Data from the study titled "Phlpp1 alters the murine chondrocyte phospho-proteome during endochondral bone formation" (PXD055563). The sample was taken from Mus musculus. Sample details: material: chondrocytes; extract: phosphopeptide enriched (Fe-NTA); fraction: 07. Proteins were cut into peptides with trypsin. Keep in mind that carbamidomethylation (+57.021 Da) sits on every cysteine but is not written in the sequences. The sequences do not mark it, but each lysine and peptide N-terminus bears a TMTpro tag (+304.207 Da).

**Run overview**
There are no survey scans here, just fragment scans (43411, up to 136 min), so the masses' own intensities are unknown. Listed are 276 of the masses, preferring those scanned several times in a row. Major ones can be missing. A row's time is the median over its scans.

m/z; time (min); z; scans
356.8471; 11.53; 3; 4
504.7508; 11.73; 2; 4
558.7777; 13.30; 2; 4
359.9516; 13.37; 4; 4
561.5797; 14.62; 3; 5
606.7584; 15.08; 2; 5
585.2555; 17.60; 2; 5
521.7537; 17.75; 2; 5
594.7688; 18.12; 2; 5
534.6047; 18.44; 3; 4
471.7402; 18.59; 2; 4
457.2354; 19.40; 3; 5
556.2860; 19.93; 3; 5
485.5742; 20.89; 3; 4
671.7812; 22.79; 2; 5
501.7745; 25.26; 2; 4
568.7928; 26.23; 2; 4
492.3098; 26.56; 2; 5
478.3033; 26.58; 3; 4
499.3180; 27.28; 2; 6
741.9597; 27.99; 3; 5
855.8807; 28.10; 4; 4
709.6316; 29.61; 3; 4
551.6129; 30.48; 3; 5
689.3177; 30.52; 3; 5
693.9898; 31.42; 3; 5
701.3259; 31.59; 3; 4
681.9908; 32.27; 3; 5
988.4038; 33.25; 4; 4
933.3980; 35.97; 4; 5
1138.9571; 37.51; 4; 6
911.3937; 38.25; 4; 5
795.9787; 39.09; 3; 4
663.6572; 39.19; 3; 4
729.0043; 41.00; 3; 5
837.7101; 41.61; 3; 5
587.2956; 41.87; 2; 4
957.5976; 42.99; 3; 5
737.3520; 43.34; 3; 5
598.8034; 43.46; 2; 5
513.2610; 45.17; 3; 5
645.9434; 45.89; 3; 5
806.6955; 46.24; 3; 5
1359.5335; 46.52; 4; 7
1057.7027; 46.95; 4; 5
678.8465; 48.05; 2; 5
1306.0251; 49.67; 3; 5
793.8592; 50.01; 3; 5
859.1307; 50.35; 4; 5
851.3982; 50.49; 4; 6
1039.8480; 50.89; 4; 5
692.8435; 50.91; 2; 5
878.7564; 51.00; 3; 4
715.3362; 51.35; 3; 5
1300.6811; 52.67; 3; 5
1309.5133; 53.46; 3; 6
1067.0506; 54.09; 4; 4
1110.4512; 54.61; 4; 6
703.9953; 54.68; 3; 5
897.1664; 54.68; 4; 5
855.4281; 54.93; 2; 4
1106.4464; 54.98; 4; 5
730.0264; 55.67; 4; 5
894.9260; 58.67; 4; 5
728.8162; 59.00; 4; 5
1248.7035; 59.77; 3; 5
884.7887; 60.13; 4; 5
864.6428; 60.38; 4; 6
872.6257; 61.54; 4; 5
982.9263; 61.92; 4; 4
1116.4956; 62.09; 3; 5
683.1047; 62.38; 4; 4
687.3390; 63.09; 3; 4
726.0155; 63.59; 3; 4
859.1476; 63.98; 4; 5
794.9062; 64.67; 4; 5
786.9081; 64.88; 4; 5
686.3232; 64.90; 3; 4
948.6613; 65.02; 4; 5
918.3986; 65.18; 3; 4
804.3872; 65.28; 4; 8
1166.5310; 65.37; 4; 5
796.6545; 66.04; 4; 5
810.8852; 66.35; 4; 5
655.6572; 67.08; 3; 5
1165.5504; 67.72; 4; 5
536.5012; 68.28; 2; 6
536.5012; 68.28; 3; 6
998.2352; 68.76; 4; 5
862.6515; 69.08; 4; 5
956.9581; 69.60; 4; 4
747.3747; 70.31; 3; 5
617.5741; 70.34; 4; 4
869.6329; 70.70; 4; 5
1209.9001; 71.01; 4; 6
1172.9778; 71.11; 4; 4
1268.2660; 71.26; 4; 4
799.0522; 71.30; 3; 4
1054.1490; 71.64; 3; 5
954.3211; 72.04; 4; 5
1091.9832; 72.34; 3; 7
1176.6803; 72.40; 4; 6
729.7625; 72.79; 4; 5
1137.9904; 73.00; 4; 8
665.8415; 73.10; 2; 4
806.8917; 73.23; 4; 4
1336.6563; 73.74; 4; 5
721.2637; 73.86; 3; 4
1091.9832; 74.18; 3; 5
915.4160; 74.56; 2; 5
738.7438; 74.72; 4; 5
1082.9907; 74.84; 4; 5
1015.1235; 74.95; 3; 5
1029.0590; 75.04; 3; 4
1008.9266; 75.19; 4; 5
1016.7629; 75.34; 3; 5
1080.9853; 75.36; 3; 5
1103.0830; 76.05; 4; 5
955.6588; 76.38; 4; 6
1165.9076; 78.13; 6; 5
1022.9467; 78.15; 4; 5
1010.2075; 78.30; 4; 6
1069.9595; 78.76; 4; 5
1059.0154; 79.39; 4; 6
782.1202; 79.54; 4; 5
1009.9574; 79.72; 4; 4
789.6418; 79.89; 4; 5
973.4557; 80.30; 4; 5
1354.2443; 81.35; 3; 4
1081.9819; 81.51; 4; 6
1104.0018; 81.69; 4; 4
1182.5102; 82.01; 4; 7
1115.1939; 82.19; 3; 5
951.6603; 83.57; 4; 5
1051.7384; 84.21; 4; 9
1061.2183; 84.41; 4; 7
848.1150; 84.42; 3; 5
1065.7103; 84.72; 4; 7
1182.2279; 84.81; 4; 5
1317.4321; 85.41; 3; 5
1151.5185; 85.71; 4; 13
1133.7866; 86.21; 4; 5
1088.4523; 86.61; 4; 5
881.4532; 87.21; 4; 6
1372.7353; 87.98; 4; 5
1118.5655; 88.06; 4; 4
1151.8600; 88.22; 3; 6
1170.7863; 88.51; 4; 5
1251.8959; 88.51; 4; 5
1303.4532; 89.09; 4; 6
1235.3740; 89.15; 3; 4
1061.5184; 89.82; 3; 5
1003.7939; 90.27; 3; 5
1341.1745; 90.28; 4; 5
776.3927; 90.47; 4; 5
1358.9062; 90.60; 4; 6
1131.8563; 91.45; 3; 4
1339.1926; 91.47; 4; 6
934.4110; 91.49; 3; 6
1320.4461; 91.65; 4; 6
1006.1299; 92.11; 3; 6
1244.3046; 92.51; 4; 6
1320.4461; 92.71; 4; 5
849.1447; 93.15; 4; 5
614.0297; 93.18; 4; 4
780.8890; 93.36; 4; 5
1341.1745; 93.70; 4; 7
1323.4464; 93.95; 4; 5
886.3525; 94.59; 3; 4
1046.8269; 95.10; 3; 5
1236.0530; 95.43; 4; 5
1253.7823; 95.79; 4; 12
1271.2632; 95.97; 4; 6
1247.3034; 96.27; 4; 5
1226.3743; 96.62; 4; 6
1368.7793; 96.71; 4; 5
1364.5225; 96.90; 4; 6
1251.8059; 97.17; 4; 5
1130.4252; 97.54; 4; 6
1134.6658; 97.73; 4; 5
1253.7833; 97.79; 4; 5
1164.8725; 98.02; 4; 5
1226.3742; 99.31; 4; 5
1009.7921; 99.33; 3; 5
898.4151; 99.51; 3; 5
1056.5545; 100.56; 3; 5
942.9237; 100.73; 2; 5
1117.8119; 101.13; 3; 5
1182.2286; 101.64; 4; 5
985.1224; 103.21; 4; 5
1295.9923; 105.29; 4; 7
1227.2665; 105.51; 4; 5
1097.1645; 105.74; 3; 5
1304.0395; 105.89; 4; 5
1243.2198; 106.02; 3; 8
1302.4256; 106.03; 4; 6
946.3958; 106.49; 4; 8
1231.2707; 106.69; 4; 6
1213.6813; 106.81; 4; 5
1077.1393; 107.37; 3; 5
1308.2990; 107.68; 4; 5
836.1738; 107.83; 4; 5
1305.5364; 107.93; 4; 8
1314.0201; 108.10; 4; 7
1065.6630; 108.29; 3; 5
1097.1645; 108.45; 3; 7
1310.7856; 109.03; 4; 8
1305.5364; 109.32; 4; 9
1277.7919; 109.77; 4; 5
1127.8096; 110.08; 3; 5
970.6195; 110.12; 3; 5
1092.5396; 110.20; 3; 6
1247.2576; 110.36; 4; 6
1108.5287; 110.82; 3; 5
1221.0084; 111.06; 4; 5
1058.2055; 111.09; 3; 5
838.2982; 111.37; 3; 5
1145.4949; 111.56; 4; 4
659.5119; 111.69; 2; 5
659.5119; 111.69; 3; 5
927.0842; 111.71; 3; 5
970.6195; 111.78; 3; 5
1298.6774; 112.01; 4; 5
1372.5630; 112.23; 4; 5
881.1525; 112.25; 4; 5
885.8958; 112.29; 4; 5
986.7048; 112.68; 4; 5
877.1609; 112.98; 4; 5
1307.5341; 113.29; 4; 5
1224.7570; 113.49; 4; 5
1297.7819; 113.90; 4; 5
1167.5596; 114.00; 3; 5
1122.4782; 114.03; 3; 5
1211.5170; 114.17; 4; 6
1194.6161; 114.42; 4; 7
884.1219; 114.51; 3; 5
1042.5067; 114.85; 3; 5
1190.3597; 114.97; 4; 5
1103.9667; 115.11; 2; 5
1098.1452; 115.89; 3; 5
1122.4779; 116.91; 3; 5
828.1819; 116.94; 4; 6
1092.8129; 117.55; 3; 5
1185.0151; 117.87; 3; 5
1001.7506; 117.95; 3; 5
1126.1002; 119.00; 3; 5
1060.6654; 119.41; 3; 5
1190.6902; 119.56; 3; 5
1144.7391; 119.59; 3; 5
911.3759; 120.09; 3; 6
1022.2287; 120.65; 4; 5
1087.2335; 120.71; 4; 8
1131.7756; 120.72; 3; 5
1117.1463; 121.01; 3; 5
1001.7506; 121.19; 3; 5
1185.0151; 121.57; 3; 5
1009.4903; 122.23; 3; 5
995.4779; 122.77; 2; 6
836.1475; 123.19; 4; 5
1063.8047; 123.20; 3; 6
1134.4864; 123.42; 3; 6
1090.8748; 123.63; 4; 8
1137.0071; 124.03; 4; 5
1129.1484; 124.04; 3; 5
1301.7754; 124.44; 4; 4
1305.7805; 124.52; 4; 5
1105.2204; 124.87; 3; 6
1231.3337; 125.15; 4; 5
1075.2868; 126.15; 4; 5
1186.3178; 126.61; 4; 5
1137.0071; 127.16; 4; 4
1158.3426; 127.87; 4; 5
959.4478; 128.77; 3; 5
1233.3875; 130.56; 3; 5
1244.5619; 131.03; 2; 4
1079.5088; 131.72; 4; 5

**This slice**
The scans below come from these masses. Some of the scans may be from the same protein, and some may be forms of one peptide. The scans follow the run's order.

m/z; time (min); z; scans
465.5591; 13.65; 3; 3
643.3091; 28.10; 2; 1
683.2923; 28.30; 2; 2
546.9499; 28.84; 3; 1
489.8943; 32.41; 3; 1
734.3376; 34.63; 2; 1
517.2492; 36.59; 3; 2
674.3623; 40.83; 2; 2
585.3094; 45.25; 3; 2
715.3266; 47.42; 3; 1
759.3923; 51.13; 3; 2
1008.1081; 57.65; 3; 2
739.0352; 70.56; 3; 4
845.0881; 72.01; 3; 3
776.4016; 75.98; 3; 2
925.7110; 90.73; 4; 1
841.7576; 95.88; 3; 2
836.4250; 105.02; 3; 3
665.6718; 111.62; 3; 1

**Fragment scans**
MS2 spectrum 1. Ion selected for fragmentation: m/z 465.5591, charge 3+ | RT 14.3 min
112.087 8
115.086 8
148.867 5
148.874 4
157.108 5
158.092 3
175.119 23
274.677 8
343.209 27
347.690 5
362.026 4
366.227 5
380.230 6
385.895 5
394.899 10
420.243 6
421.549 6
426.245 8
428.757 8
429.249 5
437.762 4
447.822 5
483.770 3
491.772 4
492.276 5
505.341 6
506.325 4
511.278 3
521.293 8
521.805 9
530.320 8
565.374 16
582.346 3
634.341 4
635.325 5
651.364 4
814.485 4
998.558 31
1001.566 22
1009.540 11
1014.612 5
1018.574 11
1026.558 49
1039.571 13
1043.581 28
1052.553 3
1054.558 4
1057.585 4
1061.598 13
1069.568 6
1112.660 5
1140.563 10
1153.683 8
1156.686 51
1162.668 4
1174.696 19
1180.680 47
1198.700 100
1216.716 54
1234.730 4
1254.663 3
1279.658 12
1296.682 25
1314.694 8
Marked peaks: 175.119 y1, 343.209 y3, 274.677 b2(2+), 157.108 y1-18, 158.092 y1-17, 426.245 y4-98, 582.346 y5-98, 112.087 Imm-R-17
Leading candidate: SRS[+79.9663]RT[+79.9663]PAR (0.55); alternatively S[+79.9663]RSRT[+79.9663]PAR (0.35)

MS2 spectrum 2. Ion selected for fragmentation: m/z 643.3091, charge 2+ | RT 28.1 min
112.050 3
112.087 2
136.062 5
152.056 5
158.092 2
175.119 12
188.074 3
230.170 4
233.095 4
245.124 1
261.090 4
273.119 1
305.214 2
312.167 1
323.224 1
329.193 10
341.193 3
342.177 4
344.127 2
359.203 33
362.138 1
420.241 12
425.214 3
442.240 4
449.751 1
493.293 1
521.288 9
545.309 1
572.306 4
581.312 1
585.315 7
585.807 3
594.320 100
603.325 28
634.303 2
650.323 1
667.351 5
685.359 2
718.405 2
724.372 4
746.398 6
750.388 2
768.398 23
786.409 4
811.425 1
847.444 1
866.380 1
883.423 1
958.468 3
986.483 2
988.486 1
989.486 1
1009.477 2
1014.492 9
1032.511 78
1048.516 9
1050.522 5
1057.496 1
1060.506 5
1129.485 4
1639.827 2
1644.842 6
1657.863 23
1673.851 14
Marked peaks: 175.119 y1, 359.203 y3, 866.380 y7, 420.241 b1, 521.288 b2, 746.398 b4, 158.092 y1-17, 245.124 y2-17, 341.193 y3-18, 342.177 y3-17, 442.240 y4-98, 667.351 y6-98, 768.398 y7-98, 493.293 a2, 718.405 a4, 594.320 prec-98(2+), 634.303 prec-18(2+), 112.087 Imm-R-17, 305.214 cleaved tag
Leading candidate: DTPQT[+79.9663]PSR (0.99)

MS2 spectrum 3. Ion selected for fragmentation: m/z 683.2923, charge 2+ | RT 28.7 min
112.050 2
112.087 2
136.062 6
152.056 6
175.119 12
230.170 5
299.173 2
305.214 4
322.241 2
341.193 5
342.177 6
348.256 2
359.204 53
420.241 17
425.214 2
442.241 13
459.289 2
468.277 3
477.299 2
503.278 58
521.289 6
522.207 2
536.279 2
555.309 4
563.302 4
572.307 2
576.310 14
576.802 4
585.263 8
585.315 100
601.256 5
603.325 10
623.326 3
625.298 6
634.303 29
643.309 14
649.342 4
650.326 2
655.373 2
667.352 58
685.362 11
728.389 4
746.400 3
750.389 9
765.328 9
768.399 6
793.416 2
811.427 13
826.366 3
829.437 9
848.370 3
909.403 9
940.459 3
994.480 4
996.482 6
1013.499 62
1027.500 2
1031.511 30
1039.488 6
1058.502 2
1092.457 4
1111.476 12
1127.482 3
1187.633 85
Against scan 2, this peptide measures about 79.97 Da heavier. The peaks in common include scan 2's b1, y1 and y3. Shifted by that mass: scan 2's b2 to 601.256, b4 to 826.366.
Marked peaks: 175.119 y1, 359.204 y3, 765.328 y6, 420.241 b1, 601.256 b2, 826.366 b4, 341.193 y3-18, 342.177 y3-17, 442.241 y4-98, 522.207 y4-18, 667.352 y6-98, 848.370 y7-98, 503.278 b2-98, 728.389 b4-98, 909.403 b5-98, 634.303 prec-98(2+), 112.087 Imm-R-17, 305.214 cleaved tag
Leading candidate: DT[+79.9663]PQT[+79.9663]PSR (0.98)

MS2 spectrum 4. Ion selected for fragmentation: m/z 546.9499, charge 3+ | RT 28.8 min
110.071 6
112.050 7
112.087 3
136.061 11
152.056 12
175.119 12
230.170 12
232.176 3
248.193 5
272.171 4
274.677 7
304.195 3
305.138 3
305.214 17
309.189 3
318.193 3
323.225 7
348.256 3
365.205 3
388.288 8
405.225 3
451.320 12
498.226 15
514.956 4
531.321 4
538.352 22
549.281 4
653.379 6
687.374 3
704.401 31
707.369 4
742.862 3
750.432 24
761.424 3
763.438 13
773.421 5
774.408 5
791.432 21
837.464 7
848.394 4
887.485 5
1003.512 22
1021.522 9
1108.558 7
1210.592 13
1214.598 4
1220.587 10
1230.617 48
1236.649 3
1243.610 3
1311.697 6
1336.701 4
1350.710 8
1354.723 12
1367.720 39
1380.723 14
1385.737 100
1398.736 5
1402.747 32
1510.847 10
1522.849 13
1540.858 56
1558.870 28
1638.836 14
Marked peaks: 451.320 y1, 538.352 y2, 653.379 y3, 750.432 y4, 837.464 y5, 274.677 b2(2+), 318.193 b3(2+), 531.321 b2-17, 309.189 b3-18(2+), 704.401 b4-98, 791.432 b5-98, 1003.512 b7-98, 1638.836 prec, 112.087 Imm-R-17, 305.214 cleaved tag
Leading candidate: SRSS[+79.9663]SPDSK (0.55); alternatively SRS[+79.9663]SSPDSK (0.30); alternatively SRSSS[+79.9663]PDSK (0.10)

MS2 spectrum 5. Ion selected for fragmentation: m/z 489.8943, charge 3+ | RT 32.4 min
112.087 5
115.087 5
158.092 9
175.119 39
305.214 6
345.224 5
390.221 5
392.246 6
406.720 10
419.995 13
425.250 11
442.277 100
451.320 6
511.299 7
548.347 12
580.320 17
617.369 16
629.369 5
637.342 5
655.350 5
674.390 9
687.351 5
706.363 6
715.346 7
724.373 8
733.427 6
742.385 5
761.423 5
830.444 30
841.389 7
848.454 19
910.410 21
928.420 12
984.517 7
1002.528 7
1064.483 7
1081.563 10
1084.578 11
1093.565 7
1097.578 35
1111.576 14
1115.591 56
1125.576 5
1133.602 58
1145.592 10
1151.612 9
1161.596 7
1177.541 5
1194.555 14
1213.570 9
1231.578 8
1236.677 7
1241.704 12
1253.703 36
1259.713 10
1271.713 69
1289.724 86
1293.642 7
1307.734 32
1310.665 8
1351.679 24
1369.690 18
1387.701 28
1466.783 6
Marked peaks: 175.119 y1, 345.224 y3, 442.277 y4, 392.246 b1, 548.347 b2, 715.346 b3, 158.092 y1-17, 425.250 y4-17, 511.299 y5-98, 655.350 y7-98, 617.369 b3-98, 674.390 b4-98, 761.423 b5-98, 841.389 b5-18, 928.420 b6-98, 687.351 a3, 112.087 Imm-R-17, 305.214 cleaved tag
Leading candidate: SRS[+79.9663]GSS[+79.9663]PGLR (0.95)

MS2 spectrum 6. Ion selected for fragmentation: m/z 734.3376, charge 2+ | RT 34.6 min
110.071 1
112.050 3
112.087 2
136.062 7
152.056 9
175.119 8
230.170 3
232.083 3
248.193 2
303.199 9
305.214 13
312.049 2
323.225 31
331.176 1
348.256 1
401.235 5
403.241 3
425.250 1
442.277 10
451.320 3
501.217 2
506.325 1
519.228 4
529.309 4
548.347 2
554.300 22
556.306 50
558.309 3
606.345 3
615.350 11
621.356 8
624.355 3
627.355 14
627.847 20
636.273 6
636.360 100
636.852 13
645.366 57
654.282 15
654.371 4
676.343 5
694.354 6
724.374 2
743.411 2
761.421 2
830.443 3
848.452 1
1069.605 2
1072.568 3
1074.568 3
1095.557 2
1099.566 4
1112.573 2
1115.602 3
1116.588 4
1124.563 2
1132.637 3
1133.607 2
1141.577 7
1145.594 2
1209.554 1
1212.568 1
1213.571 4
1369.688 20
Marked peaks: 175.119 y1, 442.277 y4, 548.347 b2, 425.250 y4-17, 761.421 b5-98, 112.087 Imm-R-17, 305.214 cleaved tag
Leading candidate: SRSGS[+79.9663]S[+79.9663]PGLR (0.35); alternatively SRS[+79.9663]GSS[+79.9663]PGLR (0.25); alternatively SRS[+79.9663]GS[+79.9663]SPGLR (0.15); alternatively S[+79.9663]RSGSS[+79.9663]PGLR (0.05); alternatively something unlisted (0.20)

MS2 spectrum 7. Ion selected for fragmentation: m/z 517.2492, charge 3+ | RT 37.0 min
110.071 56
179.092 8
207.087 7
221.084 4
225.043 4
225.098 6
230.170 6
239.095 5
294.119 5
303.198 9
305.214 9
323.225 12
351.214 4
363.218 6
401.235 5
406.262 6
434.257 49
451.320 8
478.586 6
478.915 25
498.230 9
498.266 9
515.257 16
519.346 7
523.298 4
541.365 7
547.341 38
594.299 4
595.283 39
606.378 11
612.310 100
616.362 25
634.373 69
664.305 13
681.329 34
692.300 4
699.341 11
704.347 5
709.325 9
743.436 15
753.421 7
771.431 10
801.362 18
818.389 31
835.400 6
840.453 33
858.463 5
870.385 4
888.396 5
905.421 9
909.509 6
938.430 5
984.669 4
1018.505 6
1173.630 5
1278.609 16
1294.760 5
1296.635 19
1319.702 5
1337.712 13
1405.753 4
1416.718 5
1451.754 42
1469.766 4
Marked peaks: 515.257 y4, 612.310 y5, 434.257 b1, 547.341 b2, 634.373 b3, 771.431 b4, 938.430 b5, 498.230 y4-17, 594.299 y5-18, 595.283 y5-17, 681.329 y6-98, 818.389 y7-98, 905.421 y8-98, 1018.505 y9-98, 616.362 b3-18, 753.421 b4-18, 840.453 b5-98, 1319.702 b9-98, 406.262 a1, 519.346 a2, 606.378 a3, 743.436 a4, 207.087 internal-SH-18, 225.098 internal-SH, 351.214 internal-PPR, 110.071 Imm-H, 305.214 cleaved tag
Leading candidate: ELSHS[+79.9663]PPREN (0.99)

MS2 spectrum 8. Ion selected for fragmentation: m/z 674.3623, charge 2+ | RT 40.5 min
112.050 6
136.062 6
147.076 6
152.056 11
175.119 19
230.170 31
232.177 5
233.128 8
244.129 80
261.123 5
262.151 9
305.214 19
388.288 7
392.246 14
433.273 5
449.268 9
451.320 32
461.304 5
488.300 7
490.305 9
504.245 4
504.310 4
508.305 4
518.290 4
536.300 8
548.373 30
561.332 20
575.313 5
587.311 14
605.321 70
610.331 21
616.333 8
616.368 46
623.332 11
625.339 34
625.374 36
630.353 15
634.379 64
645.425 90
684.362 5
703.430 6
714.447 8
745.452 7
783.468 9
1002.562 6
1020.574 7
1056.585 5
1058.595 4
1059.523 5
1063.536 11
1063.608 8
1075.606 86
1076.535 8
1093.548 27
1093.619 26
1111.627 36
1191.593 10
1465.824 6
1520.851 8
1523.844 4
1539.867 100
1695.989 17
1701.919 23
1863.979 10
Marked peaks: 451.320 y1, 548.373 y2, 645.425 y3, 392.246 b1, 449.268 b2, 536.300 b3, 714.447 y4-98, 518.290 b3-18, 605.321 b4-98, 508.305 a3, 625.374 prec-98(2+), 305.214 cleaved tag
Leading candidate: SGSS[+79.9663]PPK (0.99)

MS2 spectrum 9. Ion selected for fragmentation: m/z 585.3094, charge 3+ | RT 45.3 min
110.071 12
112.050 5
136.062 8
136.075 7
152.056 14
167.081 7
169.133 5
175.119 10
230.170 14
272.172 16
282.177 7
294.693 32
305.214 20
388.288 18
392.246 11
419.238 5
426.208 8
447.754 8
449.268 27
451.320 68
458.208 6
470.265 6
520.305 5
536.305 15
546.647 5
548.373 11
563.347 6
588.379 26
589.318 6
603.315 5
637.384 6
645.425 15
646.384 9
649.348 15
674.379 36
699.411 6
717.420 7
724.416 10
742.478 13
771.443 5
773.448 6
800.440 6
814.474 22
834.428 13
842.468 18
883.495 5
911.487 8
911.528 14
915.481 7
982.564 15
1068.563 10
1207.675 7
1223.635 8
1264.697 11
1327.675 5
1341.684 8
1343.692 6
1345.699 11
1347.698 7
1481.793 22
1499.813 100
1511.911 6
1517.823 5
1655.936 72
Marked peaks: 451.320 y1, 588.379 y2, 294.693 y2(2+), 717.420 y3, 814.474 y4, 392.246 b1, 449.268 b2, 674.379 b4, 773.448 b5, 699.411 y3-18, 883.495 y5-98, 982.564 y6-98, 1207.675 y8-98, 1264.697 y9-98, 842.468 b6-98, 1068.563 b8-98, 603.315 b9-98(2+), 646.384 a4, 110.071 Imm-H, 305.214 cleaved tag
Leading candidate: SGPQVS[+79.9663]PEHK (0.99)

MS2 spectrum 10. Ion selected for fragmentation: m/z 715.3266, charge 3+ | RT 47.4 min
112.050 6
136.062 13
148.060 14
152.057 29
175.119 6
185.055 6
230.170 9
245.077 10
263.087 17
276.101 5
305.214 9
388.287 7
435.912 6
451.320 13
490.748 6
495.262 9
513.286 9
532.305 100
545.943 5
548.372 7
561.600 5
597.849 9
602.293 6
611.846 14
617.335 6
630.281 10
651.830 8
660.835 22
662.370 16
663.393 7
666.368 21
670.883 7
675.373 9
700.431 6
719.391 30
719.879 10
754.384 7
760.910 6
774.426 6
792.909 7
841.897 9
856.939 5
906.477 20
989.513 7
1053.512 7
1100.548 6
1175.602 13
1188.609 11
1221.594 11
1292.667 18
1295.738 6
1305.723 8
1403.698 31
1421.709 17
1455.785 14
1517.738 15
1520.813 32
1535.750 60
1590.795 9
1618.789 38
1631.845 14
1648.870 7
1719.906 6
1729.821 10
Marked peaks: 148.060 y1, 263.087 y2, 630.281 b3, 490.748 b6(2+), 1221.594 b9, 660.835 b10(2+), 1421.709 b11, 1535.750 b12, 841.897 b13(2+), 245.077 y2-18, 532.305 b3-98, 611.846 b10-98(2+), 651.830 b10-18(2+), 1403.698 b11-18, 662.370 b11-98(2+), 1517.738 b12-18, 719.391 b12-98(2+), 1618.789 b13-64, 792.909 b13-98(2+), 856.939 b14-98(2+), 276.101 internal-M[+15.9949]Q, 305.214 cleaved tag
Leading candidate: SGT[+79.9663]PPRPGSVTNM[+15.9949]QADE (0.90); alternatively S[+79.9663]GTPPRPGSVTNM[+15.9949]QADE (0.05)

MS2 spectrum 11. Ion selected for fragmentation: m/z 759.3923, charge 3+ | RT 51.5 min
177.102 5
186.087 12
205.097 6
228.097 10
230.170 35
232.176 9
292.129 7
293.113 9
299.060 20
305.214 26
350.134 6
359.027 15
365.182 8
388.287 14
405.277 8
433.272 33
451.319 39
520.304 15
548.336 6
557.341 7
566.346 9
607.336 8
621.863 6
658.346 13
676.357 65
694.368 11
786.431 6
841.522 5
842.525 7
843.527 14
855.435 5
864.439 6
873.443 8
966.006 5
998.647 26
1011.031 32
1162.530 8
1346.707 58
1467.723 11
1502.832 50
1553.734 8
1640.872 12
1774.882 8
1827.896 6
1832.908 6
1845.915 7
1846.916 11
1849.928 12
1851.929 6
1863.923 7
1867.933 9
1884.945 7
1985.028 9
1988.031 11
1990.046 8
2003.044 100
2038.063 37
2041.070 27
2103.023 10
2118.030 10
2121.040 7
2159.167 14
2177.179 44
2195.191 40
Marked peaks: 451.319 y1, 566.346 y2, 998.647 y3, 557.341 y4(2+), 621.863 y5(2+), 1502.832 y7, 433.272 b1, 520.304 b2, 607.336 b3, 548.336 y2-18, 786.431 y8-98(2+), 676.357 b4-98, 864.439 b10-98(2+), 405.277 a1, 305.214 cleaved tag
Leading candidate: QSSS[+79.9663]PYEDKDK (0.98)

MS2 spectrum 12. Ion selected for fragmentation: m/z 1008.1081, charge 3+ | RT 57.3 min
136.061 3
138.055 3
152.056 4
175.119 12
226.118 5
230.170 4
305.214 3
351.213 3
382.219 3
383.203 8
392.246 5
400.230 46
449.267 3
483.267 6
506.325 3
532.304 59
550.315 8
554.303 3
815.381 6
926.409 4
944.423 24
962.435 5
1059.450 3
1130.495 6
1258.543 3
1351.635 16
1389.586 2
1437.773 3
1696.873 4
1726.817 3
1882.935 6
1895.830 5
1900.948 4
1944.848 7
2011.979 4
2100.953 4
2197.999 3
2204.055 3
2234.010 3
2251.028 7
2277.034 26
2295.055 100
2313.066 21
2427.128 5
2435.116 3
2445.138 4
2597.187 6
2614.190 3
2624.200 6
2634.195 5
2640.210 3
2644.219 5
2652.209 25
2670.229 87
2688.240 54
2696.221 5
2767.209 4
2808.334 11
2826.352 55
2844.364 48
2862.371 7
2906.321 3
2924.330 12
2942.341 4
Marked peaks: 175.119 y1, 400.230 y3, 392.246 b1, 449.267 b2, 382.219 y3-18, 383.203 y3-17, 483.267 y4-98, 554.303 y5-98, 815.381 y7-98, 944.423 y8-98, 1059.450 y9-98, 1130.495 y10-98, 1258.543 y11-98, 1389.586 y12-98, 1944.848 y18-98, 2100.953 y19-98, 2197.999 y20-98, 2295.055 y21-98, 532.304 b3-98, 1437.773 b12-98, 1696.873 b14-98, 1882.935 b16-98, 2011.979 b17-98, 351.213 internal-PPR, 305.214 cleaved tag
Leading candidate: SGT[+79.9663]PPRPGSVTNMQADECTAT[+79.9663]PQR (0.95)

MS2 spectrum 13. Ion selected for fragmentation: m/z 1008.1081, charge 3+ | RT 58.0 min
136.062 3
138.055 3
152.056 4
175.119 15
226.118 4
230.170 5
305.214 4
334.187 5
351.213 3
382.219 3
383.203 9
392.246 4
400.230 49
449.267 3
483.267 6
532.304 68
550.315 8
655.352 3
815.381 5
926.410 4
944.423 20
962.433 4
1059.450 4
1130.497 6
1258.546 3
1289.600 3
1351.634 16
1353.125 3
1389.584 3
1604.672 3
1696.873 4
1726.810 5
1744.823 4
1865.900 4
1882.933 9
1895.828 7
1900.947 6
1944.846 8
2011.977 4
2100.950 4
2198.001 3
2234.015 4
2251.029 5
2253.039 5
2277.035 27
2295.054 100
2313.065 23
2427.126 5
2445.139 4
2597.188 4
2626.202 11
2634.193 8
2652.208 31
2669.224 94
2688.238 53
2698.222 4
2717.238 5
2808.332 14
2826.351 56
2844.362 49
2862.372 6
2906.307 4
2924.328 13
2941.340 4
Same precursor as scan 12. The peaks in common include that scan's b1, b2, y1 and y3.
Marked peaks: 175.119 y1, 400.230 y3, 392.246 b1, 449.267 b2, 1865.900 b15, 382.219 y3-18, 383.203 y3-17, 483.267 y4-98, 655.352 y6-98, 815.381 y7-98, 944.423 y8-98, 1059.450 y9-98, 1130.497 y10-98, 1258.546 y11-98, 1389.584 y12-98, 1604.672 y14-98, 1944.846 y18-98, 2100.950 y19-98, 2198.001 y20-98, 2295.054 y21-98, 532.304 b3-98, 1696.873 b14-98, 1882.933 b16-98, 2011.977 b17-98, 351.213 internal-PPR, 305.214 cleaved tag
Leading candidate: SGT[+79.9663]PPRPGSVTNMQADECTAT[+79.9663]PQR (0.95)

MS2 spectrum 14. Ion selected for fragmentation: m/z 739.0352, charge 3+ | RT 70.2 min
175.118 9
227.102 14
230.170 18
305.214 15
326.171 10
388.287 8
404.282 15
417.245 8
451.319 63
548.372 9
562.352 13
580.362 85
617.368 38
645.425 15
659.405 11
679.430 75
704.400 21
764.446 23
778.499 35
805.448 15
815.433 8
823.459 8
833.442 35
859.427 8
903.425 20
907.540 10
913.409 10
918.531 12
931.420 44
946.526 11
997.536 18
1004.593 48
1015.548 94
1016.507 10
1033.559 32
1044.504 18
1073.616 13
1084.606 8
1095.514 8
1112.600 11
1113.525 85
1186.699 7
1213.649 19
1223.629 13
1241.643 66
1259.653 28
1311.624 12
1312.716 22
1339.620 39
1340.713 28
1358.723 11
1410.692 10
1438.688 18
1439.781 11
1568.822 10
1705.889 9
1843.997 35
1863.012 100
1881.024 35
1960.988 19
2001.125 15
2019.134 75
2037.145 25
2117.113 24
Marked peaks: 451.319 y1, 580.362 y2, 679.430 y3, 778.499 y4, 907.540 y5, 1004.593 y6, 931.420 b5, 1044.504 b6, 562.352 y2-18, 1073.616 y7-98, 1186.699 y8-98, 617.368 b3-98, 704.400 b4-98, 833.442 b5-98, 913.409 b5-18, 946.526 b6-98, 1113.525 b7-98, 1339.620 b9-98, 1438.688 b10-98, 903.425 a5, 1016.507 a6, 227.102 internal-PE, 326.171 internal-PEV, 305.214 cleaved tag
Leading candidate: RSS[+79.9663]SELS[+79.9663]PEVVEK (0.55); alternatively RS[+79.9663]SSELS[+79.9663]PEVVEK (0.35); alternatively RSSS[+79.9663]ELS[+79.9663]PEVVEK (0.05)

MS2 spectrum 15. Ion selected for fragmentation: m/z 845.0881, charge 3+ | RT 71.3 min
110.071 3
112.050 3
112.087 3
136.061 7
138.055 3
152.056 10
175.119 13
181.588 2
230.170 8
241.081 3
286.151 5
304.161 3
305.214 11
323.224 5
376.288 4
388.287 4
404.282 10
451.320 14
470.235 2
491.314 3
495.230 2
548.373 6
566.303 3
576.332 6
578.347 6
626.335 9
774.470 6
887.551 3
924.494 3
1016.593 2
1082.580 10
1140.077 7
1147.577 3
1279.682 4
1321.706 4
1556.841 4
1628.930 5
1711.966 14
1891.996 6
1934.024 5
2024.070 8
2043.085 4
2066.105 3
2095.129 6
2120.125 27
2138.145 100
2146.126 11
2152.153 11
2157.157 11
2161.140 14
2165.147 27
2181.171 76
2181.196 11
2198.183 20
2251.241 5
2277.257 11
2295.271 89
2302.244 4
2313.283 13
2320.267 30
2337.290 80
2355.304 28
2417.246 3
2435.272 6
Marked peaks: 175.119 y1, 304.161 y2, 404.282 b1, 491.314 b2, 578.347 b3, 774.470 b5, 887.551 b6, 1016.593 b7, 1628.930 b12, 286.151 y2-18, 626.335 y5-98, 1711.966 b13-98, 376.288 a1, 112.087 Imm-R-17, 305.214 cleaved tag
Leading candidate: VSSPVLETVQQRT[+79.9663]PS[+79.9663]RER (0.75); alternatively VSSPVLET[+79.9663]VQQRTPS[+79.9663]RER (0.05); alternatively VSSPVLET[+79.9663]VQQRT[+79.9663]PSRER (0.05)

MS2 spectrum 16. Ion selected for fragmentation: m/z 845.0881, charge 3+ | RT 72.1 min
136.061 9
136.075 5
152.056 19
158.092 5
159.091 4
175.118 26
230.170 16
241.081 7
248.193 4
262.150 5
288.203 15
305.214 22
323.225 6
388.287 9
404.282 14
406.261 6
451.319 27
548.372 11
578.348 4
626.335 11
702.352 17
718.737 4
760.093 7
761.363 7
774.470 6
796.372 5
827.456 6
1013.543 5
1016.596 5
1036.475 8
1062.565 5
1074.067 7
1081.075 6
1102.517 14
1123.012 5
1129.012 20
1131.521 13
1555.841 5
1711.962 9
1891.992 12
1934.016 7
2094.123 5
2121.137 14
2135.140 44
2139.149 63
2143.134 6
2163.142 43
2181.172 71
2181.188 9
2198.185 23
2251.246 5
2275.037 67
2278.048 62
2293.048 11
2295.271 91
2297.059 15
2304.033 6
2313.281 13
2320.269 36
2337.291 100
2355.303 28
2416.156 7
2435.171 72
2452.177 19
Marked peaks: 175.118 y1, 404.282 b1, 578.348 b3, 774.470 b5, 1016.596 b7, 158.092 y1-17, 626.335 y5-98, 1711.962 b13-98, 305.214 cleaved tag
Leading candidate: VSSPVLETVQQRT[+79.9663]PS[+79.9663]RER (0.60); alternatively VSSPVLET[+79.9663]VQQRTPS[+79.9663]RER (0.25); alternatively VSSPVLET[+79.9663]VQQRT[+79.9663]PSRER (0.05)

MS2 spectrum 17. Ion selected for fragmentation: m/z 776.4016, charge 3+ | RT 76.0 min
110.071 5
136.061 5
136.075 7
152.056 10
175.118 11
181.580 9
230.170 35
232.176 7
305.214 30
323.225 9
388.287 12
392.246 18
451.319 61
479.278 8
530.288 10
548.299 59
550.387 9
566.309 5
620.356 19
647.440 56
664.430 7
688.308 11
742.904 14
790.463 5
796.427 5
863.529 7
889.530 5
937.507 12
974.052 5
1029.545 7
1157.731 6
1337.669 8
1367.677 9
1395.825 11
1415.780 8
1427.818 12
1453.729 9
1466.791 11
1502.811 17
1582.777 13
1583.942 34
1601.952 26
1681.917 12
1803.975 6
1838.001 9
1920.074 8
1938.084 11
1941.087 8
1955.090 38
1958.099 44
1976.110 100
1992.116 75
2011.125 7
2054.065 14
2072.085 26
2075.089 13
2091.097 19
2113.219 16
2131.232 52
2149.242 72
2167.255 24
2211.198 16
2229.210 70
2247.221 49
Marked peaks: 451.319 y1, 550.387 y2, 647.440 y3, 1681.917 y12, 392.246 b1, 479.278 b2, 796.427 y4-18, 1157.731 y8-98, 1583.942 y12-98, 548.299 b3-98, 1415.780 b11-98, 1582.777 b12-98, 305.214 cleaved tag
Leading candidate: SSS[+79.9663]PVTELTARS[+79.9663]PVK (0.85); alternatively SSSPVT[+79.9663]ELTARS[+79.9663]PVK (0.10)

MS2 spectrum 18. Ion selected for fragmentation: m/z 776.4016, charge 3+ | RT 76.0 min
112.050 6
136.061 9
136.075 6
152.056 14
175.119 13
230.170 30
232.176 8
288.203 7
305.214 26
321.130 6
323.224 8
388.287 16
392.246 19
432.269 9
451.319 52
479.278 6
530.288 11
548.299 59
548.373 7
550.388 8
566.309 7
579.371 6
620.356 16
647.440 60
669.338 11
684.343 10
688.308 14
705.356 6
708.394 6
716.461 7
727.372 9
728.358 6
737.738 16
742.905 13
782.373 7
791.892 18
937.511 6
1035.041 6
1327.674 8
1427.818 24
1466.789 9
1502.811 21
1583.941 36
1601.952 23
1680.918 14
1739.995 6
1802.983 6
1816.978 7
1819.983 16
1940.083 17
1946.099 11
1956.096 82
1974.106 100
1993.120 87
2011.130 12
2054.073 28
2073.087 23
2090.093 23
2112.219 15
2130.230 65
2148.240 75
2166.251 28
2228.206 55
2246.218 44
Same precursor as scan 17 and at about the same time. The peaks in common include that scan's b1, b2, y1, y2 and y3.
Marked peaks: 451.319 y1, 550.388 y2, 647.440 y3, 392.246 b1, 479.278 b2, 716.461 y4-98, 579.371 y8-98(2+), 1583.941 y12-98, 548.299 b3-98, 708.394 b11-98(2+), 791.892 b12-98(2+), 305.214 cleaved tag
Leading candidate: SSS[+79.9663]PVTELTARS[+79.9663]PVK (0.55); alternatively SSSPVT[+79.9663]ELTARS[+79.9663]PVK (0.40)

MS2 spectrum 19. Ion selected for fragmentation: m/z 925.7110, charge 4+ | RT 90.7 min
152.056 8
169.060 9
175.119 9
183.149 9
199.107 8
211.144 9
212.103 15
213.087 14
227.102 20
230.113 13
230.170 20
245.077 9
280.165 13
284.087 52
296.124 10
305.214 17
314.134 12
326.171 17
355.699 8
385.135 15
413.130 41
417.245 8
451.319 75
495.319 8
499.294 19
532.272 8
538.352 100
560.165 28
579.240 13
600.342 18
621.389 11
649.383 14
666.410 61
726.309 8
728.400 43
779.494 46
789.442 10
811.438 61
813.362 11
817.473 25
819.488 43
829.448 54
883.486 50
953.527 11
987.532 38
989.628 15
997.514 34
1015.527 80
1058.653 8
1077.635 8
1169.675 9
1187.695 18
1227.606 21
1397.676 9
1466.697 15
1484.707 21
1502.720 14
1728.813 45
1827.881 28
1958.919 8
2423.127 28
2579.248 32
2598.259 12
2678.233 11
Marked peaks: 451.319 y1, 538.352 y2, 666.410 y3, 779.494 y4, 989.628 y6, 495.319 y6(2+), 499.294 b2, 600.342 b3, 728.400 b4, 829.448 b5, 1015.527 b6, 1227.606 b8, 1502.720 b11, 1728.813 b13, 1827.881 b14, 1958.919 b15, 649.383 y3-17, 1058.653 y7-98, 1187.695 y8-98, 355.699 b4-18(2+), 811.438 b5-18, 997.514 b6-18, 1397.676 b10-18, 1484.707 b11-18, 987.532 a6, 183.149 internal-PL-28, 199.107 internal-PE-28, 211.144 internal-PL, 212.103 internal-TQ-18, 213.087 internal-PD, 227.102 internal-PE, 230.113 internal-TQ, 296.124 internal-PDT-18, 314.134 internal-PDT, 326.171 internal-PEV, 305.214 cleaved tag
Leading candidate: GHTQTWPDTSSPEVMQTQVES[+79.9663]PLLQSK (0.95)

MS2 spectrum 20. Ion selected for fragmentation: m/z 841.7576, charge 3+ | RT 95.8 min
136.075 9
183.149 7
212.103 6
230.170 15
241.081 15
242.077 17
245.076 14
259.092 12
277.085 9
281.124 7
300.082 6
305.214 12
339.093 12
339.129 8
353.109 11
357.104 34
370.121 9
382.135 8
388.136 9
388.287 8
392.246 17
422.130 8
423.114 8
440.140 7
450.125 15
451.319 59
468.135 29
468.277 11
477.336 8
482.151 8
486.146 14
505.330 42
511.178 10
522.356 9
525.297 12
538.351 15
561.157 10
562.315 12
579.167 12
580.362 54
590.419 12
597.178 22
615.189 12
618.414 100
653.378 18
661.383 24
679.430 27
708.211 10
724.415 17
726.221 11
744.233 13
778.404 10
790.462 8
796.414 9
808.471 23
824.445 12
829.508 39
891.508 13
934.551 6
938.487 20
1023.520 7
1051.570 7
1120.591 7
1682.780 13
Marked peaks: 451.319 y1, 580.362 y2, 679.430 y3, 808.471 y4, 392.246 b1, 505.330 b2, 618.414 b3, 829.508 b5, 790.462 y4-18, 891.508 y5-64, 938.487 y5-17, 1051.570 y6-17, 477.336 a2, 590.419 a3, 212.103 internal-PN, 245.076 internal-DE, 277.085 internal-M[+15.9949]E, 305.214 cleaved tag
Leading candidate: SLLPNSS[+79.9663]QDELM[+15.9949]EVEK (0.60); alternatively SLLPNS[+79.9663]SQDELM[+15.9949]EVEK (0.40)

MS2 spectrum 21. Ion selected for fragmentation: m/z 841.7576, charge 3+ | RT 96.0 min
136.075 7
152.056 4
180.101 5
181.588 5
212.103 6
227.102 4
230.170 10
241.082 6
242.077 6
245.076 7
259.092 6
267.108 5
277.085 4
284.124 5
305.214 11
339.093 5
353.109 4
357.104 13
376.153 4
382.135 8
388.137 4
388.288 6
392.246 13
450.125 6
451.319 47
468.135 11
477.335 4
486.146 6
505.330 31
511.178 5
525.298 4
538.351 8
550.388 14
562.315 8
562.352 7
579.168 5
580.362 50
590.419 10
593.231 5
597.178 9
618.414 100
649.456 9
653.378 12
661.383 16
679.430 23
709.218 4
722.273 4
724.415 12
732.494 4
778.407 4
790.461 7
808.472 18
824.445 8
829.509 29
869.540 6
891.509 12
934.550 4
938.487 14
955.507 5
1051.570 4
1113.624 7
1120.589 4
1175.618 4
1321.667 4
Marked peaks: 451.319 y1, 580.362 y2, 679.430 y3, 808.472 y4, 955.507 y5, 392.246 b1, 505.330 b2, 618.414 b3, 829.509 b5, 562.352 y2-18, 790.461 y4-18, 891.509 y5-64, 938.487 y5-17, 1051.570 y6-17, 1113.624 b8-98, 477.335 a2, 590.419 a3, 212.103 internal-PN, 245.076 internal-DE, 277.085 internal-M[+15.9949]E, 376.153 internal-M[+15.9949]EV, 709.218 internal-PNS[+79.9663]SQD, 305.214 cleaved tag
Leading candidate: SLLPNS[+79.9663]SQDELM[+15.9949]EVEK (0.50); alternatively SLLPNSS[+79.9663]QDELM[+15.9949]EVEK (0.50)

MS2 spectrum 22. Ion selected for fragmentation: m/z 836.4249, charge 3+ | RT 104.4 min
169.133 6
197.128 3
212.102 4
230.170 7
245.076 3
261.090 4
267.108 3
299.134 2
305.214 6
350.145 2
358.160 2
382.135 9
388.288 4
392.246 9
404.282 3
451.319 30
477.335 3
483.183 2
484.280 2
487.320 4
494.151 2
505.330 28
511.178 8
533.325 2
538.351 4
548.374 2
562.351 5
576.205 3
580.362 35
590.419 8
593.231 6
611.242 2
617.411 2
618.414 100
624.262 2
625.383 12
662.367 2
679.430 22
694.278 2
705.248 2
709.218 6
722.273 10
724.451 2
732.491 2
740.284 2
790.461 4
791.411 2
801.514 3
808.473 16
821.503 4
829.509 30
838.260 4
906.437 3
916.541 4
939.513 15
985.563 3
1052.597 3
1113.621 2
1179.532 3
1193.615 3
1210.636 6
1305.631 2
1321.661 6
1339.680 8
Marked peaks: 451.319 y1, 580.362 y2, 679.430 y3, 808.473 y4, 939.513 y5, 1052.597 y6, 392.246 b1, 505.330 b2, 618.414 b3, 829.509 b5, 916.541 b6, 562.351 y2-18, 790.461 y4-18, 487.320 b2-18, 985.563 b7-98, 1113.621 b8-98, 477.335 a2, 590.419 a3, 801.514 a5, 212.102 internal-PN, 245.076 internal-DE, 261.090 internal-ME, 299.134 internal-PNS, 358.160 internal-DEL, 709.218 internal-PNSS[+79.9663]QD, 305.214 cleaved tag
Leading candidate: SLLPNSS[+79.9663]QDELMEVEK (0.95)

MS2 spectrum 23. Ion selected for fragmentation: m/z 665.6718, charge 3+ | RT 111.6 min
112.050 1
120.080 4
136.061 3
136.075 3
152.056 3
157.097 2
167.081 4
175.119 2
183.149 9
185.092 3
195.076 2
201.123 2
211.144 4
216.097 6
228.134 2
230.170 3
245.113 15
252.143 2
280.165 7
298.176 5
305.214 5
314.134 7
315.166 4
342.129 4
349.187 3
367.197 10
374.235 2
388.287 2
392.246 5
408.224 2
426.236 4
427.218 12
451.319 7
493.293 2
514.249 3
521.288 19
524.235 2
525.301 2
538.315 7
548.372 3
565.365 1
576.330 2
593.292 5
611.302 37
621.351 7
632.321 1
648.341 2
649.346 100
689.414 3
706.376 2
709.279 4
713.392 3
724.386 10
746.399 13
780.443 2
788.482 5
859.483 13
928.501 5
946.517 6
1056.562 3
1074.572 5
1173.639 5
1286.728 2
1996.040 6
Marked peaks: 245.113 y2, 709.279 y6, 392.246 b1, 521.288 b2, 649.346 b3, 746.399 b4, 859.483 b5, 946.517 b6, 1074.572 b7, 1173.639 b8, 1286.728 b9, 314.134 y3-98, 427.218 y4-98, 514.249 y5-98, 611.302 y6-98, 724.386 y7-98, 632.321 b3-17, 928.501 b6-18, 1056.562 b7-18, 493.293 a2, 621.351 a3, 157.097 internal-PS-28, 167.081 internal-PS-18, 183.149 internal-PL-28, 185.092 internal-PS, 201.123 internal-LS, 211.144 internal-PL, 216.097 internal-SQ, 228.134 internal-QV, 280.165 internal-PLS-18, 298.176 internal-PLS, 315.166 internal-SQV, 426.236 internal-QPLS, 525.301 internal-PLSQV, 305.214 cleaved tag
Leading candidate: SEQPLSQVLPSLS[+79.9663]PE (0.95)

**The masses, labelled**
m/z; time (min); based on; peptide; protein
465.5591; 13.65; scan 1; SRS[+79.9663]RT[+79.9663]PAR (site uncertain); Srrm2
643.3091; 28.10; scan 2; DTPQT[+79.9663]PSR; Srrm2
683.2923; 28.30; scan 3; DT[+79.9663]PQT[+79.9663]PSR; Srrm2
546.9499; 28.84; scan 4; SRSS[+79.9663]SPDSK (site uncertain); Srrm2
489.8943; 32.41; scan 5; SRS[+79.9663]GSS[+79.9663]PGLR; Srrm2
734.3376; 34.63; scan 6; SRSGS[+79.9663]S[+79.9663]PGLR (only a guess); Srrm2, if the peptide is right
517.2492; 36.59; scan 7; ELSHS[+79.9663]PPREN; Srrm2
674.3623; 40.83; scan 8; SGSS[+79.9663]PPK; Srrm2
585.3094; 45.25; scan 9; SGPQVS[+79.9663]PEHK; Srrm2
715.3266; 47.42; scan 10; SGT[+79.9663]PPRPGSVTNM[+15.9949]QADE (site uncertain); Srrm2
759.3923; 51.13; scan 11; QSSS[+79.9663]PYEDKDK; Srrm2
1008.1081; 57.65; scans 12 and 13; SGT[+79.9663]PPRPGSVTNMQADECTAT[+79.9663]PQR; Srrm2
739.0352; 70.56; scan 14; RSS[+79.9663]SELS[+79.9663]PEVVEK (site uncertain); Srrm2
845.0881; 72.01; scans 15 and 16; VSSPVLETVQQRT[+79.9663]PS[+79.9663]RER (site uncertain); Srrm2
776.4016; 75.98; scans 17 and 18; SSS[+79.9663]PVTELTARS[+79.9663]PVK (site uncertain); Srrm2
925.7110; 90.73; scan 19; GHTQTWPDTSSPEVMQTQVES[+79.9663]PLLQSK; Srrm2
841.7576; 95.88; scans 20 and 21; SLLPNSS[+79.9663]QDELM[+15.9949]EVEK (site uncertain); Srrm2
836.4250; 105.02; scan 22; SLLPNSS[+79.9663]QDELMEVEK; Srrm2
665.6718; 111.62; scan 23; SEQPLSQVLPSLS[+79.9663]PE; Srrm2

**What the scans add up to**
- Scans 1, 2, 3, 4, 5, 7, 8, 9, 10, 11, 12, 13, 14, 15, 16, 17, 18, 19, 20, 21, 22 and 23: 16 peptides of Serine/arginine repetitive matrix protein 2 (Srrm2, Q8BTI8). These scans cover residues 330-340, 570-577, 794-800, 821-844, 942-950, 1028-1054, 1066-1080, 1188-1218, 1264-1283, 1337-1349, 1358-1375, 1395-1404 and 1424-1431 of its 2703 residues. Scan 6 may belong here too.